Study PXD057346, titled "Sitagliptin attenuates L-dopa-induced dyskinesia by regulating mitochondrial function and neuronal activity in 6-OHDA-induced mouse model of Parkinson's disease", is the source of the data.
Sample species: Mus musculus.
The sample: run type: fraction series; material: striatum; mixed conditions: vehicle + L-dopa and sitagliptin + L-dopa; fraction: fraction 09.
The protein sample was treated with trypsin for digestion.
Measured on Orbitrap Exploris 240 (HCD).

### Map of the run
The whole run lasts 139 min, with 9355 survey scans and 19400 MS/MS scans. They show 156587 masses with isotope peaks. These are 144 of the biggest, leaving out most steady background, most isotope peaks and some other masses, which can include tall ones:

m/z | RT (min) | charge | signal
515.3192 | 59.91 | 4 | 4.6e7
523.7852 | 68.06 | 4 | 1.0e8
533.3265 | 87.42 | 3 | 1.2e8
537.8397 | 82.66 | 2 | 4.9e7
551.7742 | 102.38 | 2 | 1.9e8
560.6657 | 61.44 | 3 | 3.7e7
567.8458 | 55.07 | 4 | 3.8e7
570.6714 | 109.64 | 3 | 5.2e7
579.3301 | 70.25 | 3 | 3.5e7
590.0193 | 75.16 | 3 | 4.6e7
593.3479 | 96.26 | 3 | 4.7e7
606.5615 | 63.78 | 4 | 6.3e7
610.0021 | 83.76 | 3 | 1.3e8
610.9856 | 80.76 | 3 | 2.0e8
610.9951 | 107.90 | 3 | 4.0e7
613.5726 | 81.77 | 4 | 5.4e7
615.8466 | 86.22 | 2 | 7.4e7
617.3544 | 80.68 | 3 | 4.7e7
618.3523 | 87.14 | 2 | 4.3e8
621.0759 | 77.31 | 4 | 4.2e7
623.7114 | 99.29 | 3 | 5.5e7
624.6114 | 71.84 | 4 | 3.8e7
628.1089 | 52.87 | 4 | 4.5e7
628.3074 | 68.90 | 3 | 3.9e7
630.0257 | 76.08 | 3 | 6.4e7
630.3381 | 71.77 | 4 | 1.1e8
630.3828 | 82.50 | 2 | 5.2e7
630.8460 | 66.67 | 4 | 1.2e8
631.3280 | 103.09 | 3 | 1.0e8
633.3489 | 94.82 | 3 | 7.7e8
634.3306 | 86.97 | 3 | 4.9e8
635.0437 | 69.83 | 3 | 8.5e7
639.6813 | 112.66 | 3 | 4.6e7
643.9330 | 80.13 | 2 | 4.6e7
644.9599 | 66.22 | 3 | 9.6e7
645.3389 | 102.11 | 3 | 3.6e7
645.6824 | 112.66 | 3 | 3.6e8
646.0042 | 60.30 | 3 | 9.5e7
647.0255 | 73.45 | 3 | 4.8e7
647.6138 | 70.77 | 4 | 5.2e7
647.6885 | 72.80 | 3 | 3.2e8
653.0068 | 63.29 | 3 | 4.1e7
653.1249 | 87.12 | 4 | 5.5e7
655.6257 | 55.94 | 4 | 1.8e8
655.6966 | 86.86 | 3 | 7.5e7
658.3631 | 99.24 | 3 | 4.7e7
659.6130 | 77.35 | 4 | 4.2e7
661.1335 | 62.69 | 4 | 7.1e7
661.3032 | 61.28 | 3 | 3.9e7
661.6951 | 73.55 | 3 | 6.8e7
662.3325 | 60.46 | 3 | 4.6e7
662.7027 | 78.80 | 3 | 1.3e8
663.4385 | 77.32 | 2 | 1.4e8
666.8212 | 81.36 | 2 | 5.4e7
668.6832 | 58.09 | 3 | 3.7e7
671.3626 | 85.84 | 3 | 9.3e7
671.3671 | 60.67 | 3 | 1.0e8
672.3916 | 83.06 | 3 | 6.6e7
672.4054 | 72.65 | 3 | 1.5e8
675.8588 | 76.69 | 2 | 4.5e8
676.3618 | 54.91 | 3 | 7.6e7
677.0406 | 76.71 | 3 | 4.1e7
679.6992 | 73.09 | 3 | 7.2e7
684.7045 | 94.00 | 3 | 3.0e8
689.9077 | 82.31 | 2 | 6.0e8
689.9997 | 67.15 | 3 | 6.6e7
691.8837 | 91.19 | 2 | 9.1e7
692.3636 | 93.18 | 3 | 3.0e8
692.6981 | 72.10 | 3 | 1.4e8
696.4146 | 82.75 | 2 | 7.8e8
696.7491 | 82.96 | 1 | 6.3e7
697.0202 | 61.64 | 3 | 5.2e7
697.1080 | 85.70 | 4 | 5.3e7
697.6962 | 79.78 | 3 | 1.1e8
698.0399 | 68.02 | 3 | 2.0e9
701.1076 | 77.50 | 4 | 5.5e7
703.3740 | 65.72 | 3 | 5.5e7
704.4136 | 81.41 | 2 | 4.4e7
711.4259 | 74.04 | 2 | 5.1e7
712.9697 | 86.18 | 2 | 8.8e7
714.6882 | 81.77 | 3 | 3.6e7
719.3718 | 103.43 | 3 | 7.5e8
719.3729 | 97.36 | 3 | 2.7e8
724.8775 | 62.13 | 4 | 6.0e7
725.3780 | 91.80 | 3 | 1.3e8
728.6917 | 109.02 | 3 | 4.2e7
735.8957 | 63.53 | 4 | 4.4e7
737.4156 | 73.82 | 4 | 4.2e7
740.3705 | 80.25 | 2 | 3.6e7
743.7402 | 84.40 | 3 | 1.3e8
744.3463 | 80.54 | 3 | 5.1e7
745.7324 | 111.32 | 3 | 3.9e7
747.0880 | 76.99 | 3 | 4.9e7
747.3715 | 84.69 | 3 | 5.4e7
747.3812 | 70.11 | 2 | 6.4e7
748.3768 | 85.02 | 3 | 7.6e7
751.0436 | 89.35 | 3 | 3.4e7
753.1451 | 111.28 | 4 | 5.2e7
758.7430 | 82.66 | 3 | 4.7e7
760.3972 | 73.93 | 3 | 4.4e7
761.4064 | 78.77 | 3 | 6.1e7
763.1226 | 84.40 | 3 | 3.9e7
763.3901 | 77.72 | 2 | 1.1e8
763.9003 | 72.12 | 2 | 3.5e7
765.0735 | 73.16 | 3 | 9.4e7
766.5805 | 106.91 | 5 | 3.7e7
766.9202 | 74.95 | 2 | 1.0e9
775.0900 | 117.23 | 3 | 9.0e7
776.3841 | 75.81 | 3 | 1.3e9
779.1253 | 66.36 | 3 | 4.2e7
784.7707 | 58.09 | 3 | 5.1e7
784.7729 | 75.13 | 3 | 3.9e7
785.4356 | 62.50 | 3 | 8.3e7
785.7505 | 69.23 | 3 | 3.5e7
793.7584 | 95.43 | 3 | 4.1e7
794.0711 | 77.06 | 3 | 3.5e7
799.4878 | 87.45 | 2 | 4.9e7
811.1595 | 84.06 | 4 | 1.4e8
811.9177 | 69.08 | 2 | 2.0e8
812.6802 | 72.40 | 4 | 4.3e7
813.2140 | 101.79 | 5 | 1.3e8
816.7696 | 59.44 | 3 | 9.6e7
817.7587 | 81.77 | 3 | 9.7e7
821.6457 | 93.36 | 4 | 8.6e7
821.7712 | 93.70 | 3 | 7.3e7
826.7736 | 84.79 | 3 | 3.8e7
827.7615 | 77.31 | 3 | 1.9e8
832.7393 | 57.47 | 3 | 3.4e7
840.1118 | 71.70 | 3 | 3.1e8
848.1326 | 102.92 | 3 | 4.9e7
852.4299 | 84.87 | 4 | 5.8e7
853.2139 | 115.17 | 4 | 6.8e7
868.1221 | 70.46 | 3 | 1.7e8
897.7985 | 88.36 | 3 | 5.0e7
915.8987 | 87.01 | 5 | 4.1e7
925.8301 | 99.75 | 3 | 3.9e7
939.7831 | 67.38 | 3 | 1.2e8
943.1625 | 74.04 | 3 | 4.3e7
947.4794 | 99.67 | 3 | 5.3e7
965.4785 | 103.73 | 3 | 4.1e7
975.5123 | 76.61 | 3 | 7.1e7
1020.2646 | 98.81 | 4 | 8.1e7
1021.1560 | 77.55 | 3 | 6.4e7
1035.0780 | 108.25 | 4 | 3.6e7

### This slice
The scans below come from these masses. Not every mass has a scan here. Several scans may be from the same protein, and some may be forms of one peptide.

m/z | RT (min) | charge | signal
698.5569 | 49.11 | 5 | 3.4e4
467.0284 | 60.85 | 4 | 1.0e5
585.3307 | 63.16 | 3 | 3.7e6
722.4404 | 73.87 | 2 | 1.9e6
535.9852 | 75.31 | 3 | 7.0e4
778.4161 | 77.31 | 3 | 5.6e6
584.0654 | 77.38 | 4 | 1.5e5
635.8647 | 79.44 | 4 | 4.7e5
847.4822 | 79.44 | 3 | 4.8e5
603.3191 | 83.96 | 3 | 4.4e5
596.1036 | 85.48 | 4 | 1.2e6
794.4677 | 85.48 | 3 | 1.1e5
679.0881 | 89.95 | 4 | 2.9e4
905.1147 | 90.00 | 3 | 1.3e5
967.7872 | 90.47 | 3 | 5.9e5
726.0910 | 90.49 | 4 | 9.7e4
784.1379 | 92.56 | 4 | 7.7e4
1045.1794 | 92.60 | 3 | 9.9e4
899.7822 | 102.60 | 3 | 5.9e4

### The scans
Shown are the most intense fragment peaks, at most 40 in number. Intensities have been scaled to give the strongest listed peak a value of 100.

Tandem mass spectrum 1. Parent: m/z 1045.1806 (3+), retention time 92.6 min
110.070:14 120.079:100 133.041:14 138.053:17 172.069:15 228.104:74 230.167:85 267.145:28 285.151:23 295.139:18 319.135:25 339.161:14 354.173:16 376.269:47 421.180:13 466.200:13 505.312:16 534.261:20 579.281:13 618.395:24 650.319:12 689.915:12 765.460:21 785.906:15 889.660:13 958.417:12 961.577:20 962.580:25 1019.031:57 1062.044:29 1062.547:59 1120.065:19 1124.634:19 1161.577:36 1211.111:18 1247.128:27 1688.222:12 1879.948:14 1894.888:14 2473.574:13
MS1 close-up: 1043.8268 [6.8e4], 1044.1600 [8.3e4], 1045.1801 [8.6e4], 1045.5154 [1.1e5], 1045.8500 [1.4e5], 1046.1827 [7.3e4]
ID: FFGNLAVM(+15.99)DSPQQIC(+57.02)ERYPVFLEK(+229.16) 0.90
Protein: 26S proteasome non-ATPase regulatory subunit 5 (Psmd5, Q8BJY1)
Interpreted peaks: imm. F at 120.08, whole tag at 230.17, y15²⁺+i at 1062.55, y1 at 376.27, y15²⁺ at 1062.04, a2 at 267.15, internal FGN at 319.14, y3 at 618.40, internal GNL at 285.15, y4 at 765.46, y6 at 961.58, y7 at 1124.63, b2 at 295.14, internal PQQ at 354.17, y2 at 505.31, imm. C(cam) at 133.04, b4 at 466.20, b5 at 579.28, b6 at 650.32

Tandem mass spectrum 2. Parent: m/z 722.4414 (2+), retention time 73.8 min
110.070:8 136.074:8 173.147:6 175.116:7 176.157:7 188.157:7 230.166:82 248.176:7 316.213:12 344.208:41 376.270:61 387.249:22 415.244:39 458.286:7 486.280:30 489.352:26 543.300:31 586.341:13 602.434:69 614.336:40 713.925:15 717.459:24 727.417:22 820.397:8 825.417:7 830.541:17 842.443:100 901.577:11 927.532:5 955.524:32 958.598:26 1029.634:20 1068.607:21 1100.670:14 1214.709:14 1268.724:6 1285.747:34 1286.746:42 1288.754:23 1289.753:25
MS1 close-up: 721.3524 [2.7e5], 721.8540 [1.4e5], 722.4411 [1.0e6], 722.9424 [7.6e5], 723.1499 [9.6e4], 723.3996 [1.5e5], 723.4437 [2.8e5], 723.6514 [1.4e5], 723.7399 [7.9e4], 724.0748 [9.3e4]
ID: (+229.16)-NAAGALDLLK(+229.16) 0.99
Protein: Transcription elongation factor A protein 1 (Tcea1, P10711)
Interpreted peaks: b7 at 842.44, whole tag at 230.17, y3 at 602.43, y1 at 376.27, b1 at 344.21, b5 at 614.34, b2 at 415.24, b8 at 955.52, b4 at 543.30, b3 at 486.28, y2 at 489.35, y7 at 958.60, y4 at 717.46, a2 at 387.25, b6 at 727.42, b9 at 1068.61, y8 at 1029.63, y5 at 830.54, precursor-NH3²⁺ at 713.93, y9 at 1100.67, a5 at 586.34, a1 at 316.21, y6 at 901.58, a3 at 458.29, b7-NH3 at 825.42, a8 at 927.53

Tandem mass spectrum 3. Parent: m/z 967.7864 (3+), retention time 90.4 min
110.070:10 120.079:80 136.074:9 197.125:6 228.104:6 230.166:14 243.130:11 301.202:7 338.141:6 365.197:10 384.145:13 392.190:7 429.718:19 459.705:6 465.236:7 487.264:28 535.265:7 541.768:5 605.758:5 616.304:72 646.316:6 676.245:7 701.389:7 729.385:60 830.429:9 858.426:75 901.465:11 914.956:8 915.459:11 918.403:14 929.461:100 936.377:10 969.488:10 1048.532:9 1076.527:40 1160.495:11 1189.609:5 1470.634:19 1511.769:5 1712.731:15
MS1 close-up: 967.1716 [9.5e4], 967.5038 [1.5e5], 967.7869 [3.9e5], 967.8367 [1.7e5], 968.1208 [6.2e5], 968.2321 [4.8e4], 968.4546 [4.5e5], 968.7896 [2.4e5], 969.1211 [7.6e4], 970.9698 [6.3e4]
ID: (+229.16)-AADELEAFLGGGAPGSRHPGGGDYEEL 0.90
Protein: Rab-like protein 6 (Rabl6, Q5U3K5)
Interpreted peaks: b7 at 929.46, imm. F at 120.08, b6 at 858.43, b4 at 616.30, b5 at 729.39, b8 at 1076.53, b3 at 487.26, y14 at 1470.63, y18 at 1712.73, whole tag at 230.17, internal PGGGD at 384.15, y2-H2O at 243.13, a7 at 901.47, b17²⁺+i at 915.46, y9 at 936.38, imm. H at 110.07, a8 at 1048.53, imm. Y at 136.07, a6 at 830.43, b17²⁺ at 914.96, a5 at 701.39, internal PGSRH at 535.27, b1 at 301.20, b9 at 1189.61

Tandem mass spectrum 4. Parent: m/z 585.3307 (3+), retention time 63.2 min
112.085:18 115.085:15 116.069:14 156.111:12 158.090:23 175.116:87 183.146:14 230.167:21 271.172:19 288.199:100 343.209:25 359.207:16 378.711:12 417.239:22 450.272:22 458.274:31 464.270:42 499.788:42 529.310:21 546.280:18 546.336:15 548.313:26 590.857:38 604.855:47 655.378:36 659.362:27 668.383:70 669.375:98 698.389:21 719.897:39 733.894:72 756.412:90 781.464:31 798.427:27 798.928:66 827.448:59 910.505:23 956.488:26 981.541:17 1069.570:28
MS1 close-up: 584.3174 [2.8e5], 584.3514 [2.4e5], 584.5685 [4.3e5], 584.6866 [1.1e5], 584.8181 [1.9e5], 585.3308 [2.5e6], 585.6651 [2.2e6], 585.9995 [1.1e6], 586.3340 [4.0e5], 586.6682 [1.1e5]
ID: (+229.16)-EVARLEAPLEELR 0.99
Protein: 26S proteasome non-ATPase regulatory subunit 5 (Psmd5, Q8BJY1)
Interpreted peaks: y2 at 288.20, b10²⁺ at 669.38, y6 at 756.41, y1 at 175.12, b11²⁺ at 733.89, b4-NH3 at 668.38, y7 at 827.45, b9²⁺ at 604.86, b6²⁺ at 464.27, b7²⁺ at 499.79, b5-NH3 at 781.46, b2 at 458.27, y9 at 1069.57, y5 at 659.36, b8²⁺ at 548.31, y8 at 956.49, b4²⁺ at 343.21, b6-NH3 at 910.51, y1-NH3 at 158.09, y3 at 417.24, b3 at 529.31, whole tag at 230.17, y12²⁺ at 698.39, y2-NH3 at 271.17, imm. R-NH3 at 112.09, y4 at 546.28, b7-NH3 at 981.54, b1 at 359.21, y6²⁺ at 378.71

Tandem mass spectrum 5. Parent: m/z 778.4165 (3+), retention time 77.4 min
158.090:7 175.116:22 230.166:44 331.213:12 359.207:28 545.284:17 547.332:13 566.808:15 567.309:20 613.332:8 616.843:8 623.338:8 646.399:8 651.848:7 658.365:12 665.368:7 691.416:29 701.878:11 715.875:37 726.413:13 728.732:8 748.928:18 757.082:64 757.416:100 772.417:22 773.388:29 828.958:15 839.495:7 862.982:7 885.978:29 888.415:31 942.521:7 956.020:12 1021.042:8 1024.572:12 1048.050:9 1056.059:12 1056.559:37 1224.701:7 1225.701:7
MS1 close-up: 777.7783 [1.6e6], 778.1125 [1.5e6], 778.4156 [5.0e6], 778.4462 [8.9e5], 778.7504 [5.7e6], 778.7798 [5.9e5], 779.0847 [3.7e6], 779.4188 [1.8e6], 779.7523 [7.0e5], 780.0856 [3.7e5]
ID: (+229.16)-EWLDDK(+229.16)GQILNIQM(+15.99)R 0.99
Protein: Lupus La protein homolog (Ssb, P32067)
Interpreted peaks: precursor-CH4SO³⁺+i at 757.42, precursor-CH4SO³⁺ at 757.08, whole tag at 230.17, b8²⁺ at 715.88, b5 at 888.42, b4 at 773.39, b11²⁺ at 885.98, b1 at 359.21, b9²⁺ at 772.42, y1 at 175.12, b2 at 545.28, b10²⁺ at 828.96, y6-CH4SO at 726.41, y9-CH4SO at 1024.57, a1 at 331.21, b3 at 658.37, y5-CH4SO at 613.33, b6²⁺ at 623.34, y7-CH4SO at 839.50, y1-NH3 at 158.09, b12²⁺ at 942.52, b7²⁺ at 651.85

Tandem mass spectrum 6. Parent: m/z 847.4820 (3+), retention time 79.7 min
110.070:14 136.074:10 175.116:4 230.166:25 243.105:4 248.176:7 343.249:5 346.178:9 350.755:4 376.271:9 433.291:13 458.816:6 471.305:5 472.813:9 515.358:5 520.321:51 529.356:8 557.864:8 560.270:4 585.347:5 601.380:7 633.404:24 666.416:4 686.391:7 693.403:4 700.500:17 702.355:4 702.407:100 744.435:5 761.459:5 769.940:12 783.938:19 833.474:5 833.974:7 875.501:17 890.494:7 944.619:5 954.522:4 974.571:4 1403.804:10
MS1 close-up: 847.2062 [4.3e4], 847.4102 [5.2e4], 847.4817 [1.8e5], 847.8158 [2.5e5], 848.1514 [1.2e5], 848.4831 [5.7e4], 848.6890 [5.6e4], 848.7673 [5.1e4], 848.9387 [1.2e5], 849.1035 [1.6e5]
ID: (+229.16)-LK(+229.16)PFLGSSDYVNQISGK(+229.16) 0.99
Protein: Oxysterol-binding protein-related protein 8 (Osbpl8, B9EJ86)
Interpreted peaks: b9²⁺ at 702.41, y3 at 520.32, whole tag at 230.17, y4 at 633.40, b10²⁺ at 783.94, b2 at 700.50, y6 at 875.50, y2 at 433.29, b9 at 1403.80, imm. Y at 136.07, y1 at 376.27, b4²⁺ at 472.81, b5²⁺ at 529.36, b6²⁺ at 557.86, b12²⁺ at 890.49, b7²⁺ at 601.38, b11²⁺+i at 833.97, y5-NH3 at 744.44, y5 at 761.46, b11²⁺ at 833.47, b1 at 343.25, b4 at 944.62, b13²⁺ at 954.52, b2²⁺ at 350.76, internal NQ at 243.11, b9-H2O²⁺ at 693.40, y7 at 974.57

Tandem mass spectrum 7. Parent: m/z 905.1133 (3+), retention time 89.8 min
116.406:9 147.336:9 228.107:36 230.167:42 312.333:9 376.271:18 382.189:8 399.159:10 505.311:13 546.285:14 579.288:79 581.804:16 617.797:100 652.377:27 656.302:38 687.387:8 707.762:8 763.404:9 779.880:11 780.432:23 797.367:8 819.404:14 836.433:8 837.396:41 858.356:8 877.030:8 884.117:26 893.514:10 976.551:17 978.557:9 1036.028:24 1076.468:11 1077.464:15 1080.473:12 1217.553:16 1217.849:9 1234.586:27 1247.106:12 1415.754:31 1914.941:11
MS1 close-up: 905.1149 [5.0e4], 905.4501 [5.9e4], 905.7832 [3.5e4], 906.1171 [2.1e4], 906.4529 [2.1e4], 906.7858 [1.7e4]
ID: (+229.16)-FSDTRPWDPLNDM(+15.99)IQFEK(+229.16) 0.99
Protein: Oxysterol-binding protein-related protein 8 (Osbpl8, B9EJ86)
Interpreted peaks: b8²⁺ at 617.80, b3 at 579.29, whole tag at 230.17, b12²⁺ at 837.40, y10-CH4SO at 1415.75, b8 at 1234.59, y3 at 652.38, y4 at 780.43, y1 at 376.27, y6-CH4SO at 976.55, b8-NH3 at 1217.55, b5-NH3 at 819.40, y2 at 505.31, b11²⁺ at 779.88, y5 at 893.51, internal PWD at 399.16, y4-NH3 at 763.40, b5 at 836.43

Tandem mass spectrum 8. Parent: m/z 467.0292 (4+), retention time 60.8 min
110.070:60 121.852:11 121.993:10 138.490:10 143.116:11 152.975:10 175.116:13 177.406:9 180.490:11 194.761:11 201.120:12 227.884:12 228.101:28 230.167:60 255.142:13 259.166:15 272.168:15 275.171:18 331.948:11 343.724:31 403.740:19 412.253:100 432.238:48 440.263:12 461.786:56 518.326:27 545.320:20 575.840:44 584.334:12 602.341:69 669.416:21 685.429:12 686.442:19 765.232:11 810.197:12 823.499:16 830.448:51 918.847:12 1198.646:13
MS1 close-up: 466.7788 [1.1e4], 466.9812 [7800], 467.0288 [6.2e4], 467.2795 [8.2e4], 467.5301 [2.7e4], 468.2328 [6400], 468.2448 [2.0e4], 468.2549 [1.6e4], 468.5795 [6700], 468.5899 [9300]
ID: (+229.16)-W(+15.99)IGLDLVHGK(+229.16)PR 0.90
Protein: T-complex protein 1 subunit alpha (Tcp1, P11983)
Interpreted peaks: y5²⁺ at 412.25, b3 at 602.34, imm. H at 110.07, whole tag at 230.17, y6²⁺ at 461.79, b5 at 830.45, b1 at 432.24, y8²⁺ at 575.84, y4²⁺ at 343.72, y7²⁺ at 518.33, y4-NH3 at 669.42, b2 at 545.32, y4 at 686.44, y5-NH3²⁺ at 403.74, y5³⁺ at 275.17, y5 at 823.50, y2 at 272.17, y2-NH3 at 255.14, y1 at 175.12, b3-H2O at 584.33

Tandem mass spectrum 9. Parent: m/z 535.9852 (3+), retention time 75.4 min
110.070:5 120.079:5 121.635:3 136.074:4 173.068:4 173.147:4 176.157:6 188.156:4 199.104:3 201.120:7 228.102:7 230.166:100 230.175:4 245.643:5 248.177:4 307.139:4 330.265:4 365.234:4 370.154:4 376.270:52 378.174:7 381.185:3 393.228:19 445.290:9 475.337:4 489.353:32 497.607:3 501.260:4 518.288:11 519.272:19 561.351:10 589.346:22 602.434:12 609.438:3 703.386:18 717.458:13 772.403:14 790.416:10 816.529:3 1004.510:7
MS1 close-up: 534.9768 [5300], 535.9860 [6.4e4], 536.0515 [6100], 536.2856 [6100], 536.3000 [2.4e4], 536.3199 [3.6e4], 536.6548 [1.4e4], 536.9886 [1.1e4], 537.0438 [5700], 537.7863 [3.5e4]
ID: (+229.16)-YPVNSVN(+0.98)ILK(+229.16) 0.99
Protein: T-complex protein 1 subunit alpha (Tcp1, P11983)
Interpreted peaks: whole tag at 230.17, y1 at 376.27, y2 at 489.35, b3 at 589.35, b1 at 393.23, b4 at 703.39, b5-H2O at 772.40, y4 at 717.46, y3 at 602.43, b5 at 790.42, a3 at 561.35, b7 at 1004.51, a1 at 365.23, imm. Y at 136.07, y5 at 816.53

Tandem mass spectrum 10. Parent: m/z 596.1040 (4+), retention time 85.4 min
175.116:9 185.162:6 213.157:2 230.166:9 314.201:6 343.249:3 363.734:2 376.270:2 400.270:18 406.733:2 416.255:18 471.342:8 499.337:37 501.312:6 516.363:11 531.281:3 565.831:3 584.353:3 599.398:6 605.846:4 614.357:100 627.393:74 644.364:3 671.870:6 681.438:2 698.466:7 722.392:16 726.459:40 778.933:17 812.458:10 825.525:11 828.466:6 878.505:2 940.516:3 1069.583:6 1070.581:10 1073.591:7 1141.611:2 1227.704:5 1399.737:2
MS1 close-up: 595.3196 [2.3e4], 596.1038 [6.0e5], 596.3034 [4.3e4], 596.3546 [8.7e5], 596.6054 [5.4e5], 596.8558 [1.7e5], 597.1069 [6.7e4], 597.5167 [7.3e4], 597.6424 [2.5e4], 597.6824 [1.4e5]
ID: (+229.16)-LGVQVVITDPEK(+229.16)LDQIR 0.99
Protein: T-complex protein 1 subunit alpha (Tcp1, P11983)
Interpreted peaks: y8²⁺ at 614.36, b4 at 627.39, b5 at 726.46, b3 at 499.34, y3 at 416.26, b2 at 400.27, y11²⁺ at 778.93, y10²⁺ at 722.39, b6 at 825.53, internal PEK(+229.16)LD at 812.46, y1 at 175.12, whole tag at 230.17, a3 at 471.34, a5 at 698.47, internal VIT at 314.20, y6²⁺ at 501.31, y9²⁺ at 671.87, a4 at 599.40, internal VI-CO at 185.16, y12²⁺ at 828.47, y8 at 1227.70, y8-NH3²⁺ at 605.85, b1 at 343.25, internal PEK(+229.16)LDQ at 940.52, y7²⁺ at 565.83, y4 at 531.28, internal PEK(+229.16) at 584.35, y5 at 644.36, internal VI at 213.16

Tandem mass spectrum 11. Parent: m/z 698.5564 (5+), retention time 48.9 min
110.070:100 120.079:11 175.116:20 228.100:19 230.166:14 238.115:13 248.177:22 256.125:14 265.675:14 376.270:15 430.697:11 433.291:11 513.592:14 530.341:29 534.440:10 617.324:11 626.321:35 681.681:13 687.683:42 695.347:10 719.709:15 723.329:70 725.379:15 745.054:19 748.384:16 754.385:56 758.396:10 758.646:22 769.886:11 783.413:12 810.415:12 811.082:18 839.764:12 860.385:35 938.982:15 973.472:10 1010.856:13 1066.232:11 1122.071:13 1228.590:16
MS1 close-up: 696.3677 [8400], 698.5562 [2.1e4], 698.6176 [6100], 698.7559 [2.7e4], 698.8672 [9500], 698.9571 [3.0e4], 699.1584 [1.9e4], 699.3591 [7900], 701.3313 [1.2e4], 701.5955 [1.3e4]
ID: (+229.16)-QGRDANPTPTRDLPQPSLSPASLHSQGFER 0.90
Protein: Oxysterol-binding protein-related protein 8 (Osbpl8, B9EJ86)
Interpreted peaks: imm. H at 110.07, y6 at 723.33, b19³⁺ at 754.39, b17³⁺ at 687.68, y7 at 860.39, b15³⁺ at 626.32, y1 at 175.12, y11 at 1228.59, b18³⁺ at 725.38, b15²⁺ at 938.98, b12³⁺ at 513.59, whole tag at 230.17, internal SPA at 256.13, b19-H2O²⁺ at 1122.07, internal SPA-H2O at 238.12, b21³⁺ at 810.42, y7²⁺ at 430.70, imm. F at 120.08, b12²⁺ at 769.89, y8 at 973.47

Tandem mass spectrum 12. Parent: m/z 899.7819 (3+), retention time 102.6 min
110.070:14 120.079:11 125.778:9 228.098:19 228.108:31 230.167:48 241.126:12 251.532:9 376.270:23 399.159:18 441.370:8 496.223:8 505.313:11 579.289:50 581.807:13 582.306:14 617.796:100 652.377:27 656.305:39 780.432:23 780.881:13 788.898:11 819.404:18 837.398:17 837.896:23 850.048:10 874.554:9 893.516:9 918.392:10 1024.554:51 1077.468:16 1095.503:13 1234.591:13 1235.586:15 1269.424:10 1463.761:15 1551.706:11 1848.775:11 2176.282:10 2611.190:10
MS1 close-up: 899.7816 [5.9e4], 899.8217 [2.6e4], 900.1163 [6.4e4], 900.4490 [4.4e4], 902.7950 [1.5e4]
Compared with scan 7, this peptide measures about 15.99 Da lighter. Recurring here: scan 7's b8, b8²⁺, b12²⁺, y1, y2, y3, y4 and y5.
ID: (+229.16)-FSDTRPWDPLNDMIQFEK(+229.16) 0.90
Protein: Oxysterol-binding protein-related protein 8 (Osbpl8, B9EJ86)
Interpreted peaks: b8²⁺ at 617.80, y6 at 1024.55, b3 at 579.29, whole tag at 230.17, y3 at 652.38, b12²⁺+i at 837.90, y4 at 780.43, y1 at 376.27, internal PWD at 399.16, b5-NH3 at 819.40, b12²⁺ at 837.40, b8+i at 1235.59, y10 at 1463.76, y11-H2O²⁺ at 780.88, b8 at 1234.59, imm. F at 120.08, y2 at 505.31, y5 at 893.52

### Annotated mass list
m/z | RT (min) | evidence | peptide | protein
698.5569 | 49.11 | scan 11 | (+229.16)-QGRDANPTPTRDLPQPSLSPASLHSQGFER | Osbpl8
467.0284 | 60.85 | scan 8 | (+229.16)-W(+15.99)IGLDLVHGK(+229.16)PR | Tcp1
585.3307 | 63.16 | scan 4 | (+229.16)-EVARLEAPLEELR | Psmd5
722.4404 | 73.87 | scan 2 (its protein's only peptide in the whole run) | (+229.16)-NAAGALDLLK(+229.16) | Tcea1 (rests on one peptide)
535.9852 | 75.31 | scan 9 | (+229.16)-YPVNSVN(+0.98)ILK(+229.16) | Tcp1
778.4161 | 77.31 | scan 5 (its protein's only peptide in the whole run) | (+229.16)-EWLDDK(+229.16)GQILNIQM(+15.99)R | Ssb (rests on one peptide)
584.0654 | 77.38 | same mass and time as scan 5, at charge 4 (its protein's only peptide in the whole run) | (+229.16)-EWLDDK(+229.16)GQILNIQM(+15.99)R | Ssb (rests on one peptide)
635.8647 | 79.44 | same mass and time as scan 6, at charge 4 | (+229.16)-LK(+229.16)PFLGSSDYVNQISGK(+229.16) | Osbpl8
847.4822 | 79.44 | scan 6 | (+229.16)-LK(+229.16)PFLGSSDYVNQISGK(+229.16) | Osbpl8
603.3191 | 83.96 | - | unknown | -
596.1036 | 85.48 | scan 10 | (+229.16)-LGVQVVITDPEK(+229.16)LDQIR | Tcp1
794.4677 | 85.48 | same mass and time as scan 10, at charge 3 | (+229.16)-LGVQVVITDPEK(+229.16)LDQIR | Tcp1
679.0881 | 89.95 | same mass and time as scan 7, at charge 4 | (+229.16)-FSDTRPWDPLNDM(+15.99)IQFEK(+229.16) | Osbpl8
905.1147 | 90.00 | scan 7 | (+229.16)-FSDTRPWDPLNDM(+15.99)IQFEK(+229.16) | Osbpl8
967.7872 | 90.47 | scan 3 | (+229.16)-AADELEAFLGGGAPGSRHPGGGDYEEL | Rabl6
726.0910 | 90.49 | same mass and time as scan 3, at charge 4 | (+229.16)-AADELEAFLGGGAPGSRHPGGGDYEEL | Rabl6
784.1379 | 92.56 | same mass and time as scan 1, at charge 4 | FFGNLAVM(+15.99)DSPQQIC(+57.02)ERYPVFLEK(+229.16) | Psmd5
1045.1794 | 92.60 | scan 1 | FFGNLAVM(+15.99)DSPQQIC(+57.02)ERYPVFLEK(+229.16) | Psmd5
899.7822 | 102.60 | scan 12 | (+229.16)-FSDTRPWDPLNDMIQFEK(+229.16) | Osbpl8

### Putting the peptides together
- Scans 1 and 4: 2 peptides of 26S proteasome non-ATPase regulatory subunit 5 (Psmd5, Q8BJY1). These scans cover residues 11-23 and 276-299 of its 504 residues.
- Scans 6, 7, 11 and 12: 3 peptides of Oxysterol-binding protein-related protein 8 (Osbpl8, B9EJ86). These scans cover residues 47-76, 608-624 and 745-762 of its 889 residues.
- Scans 8, 9 and 10: 3 peptides of T-complex protein 1 subunit alpha (Tcp1, P11983). These scans cover residues 190-199, 248-264 and 485-496 of its 556 residues.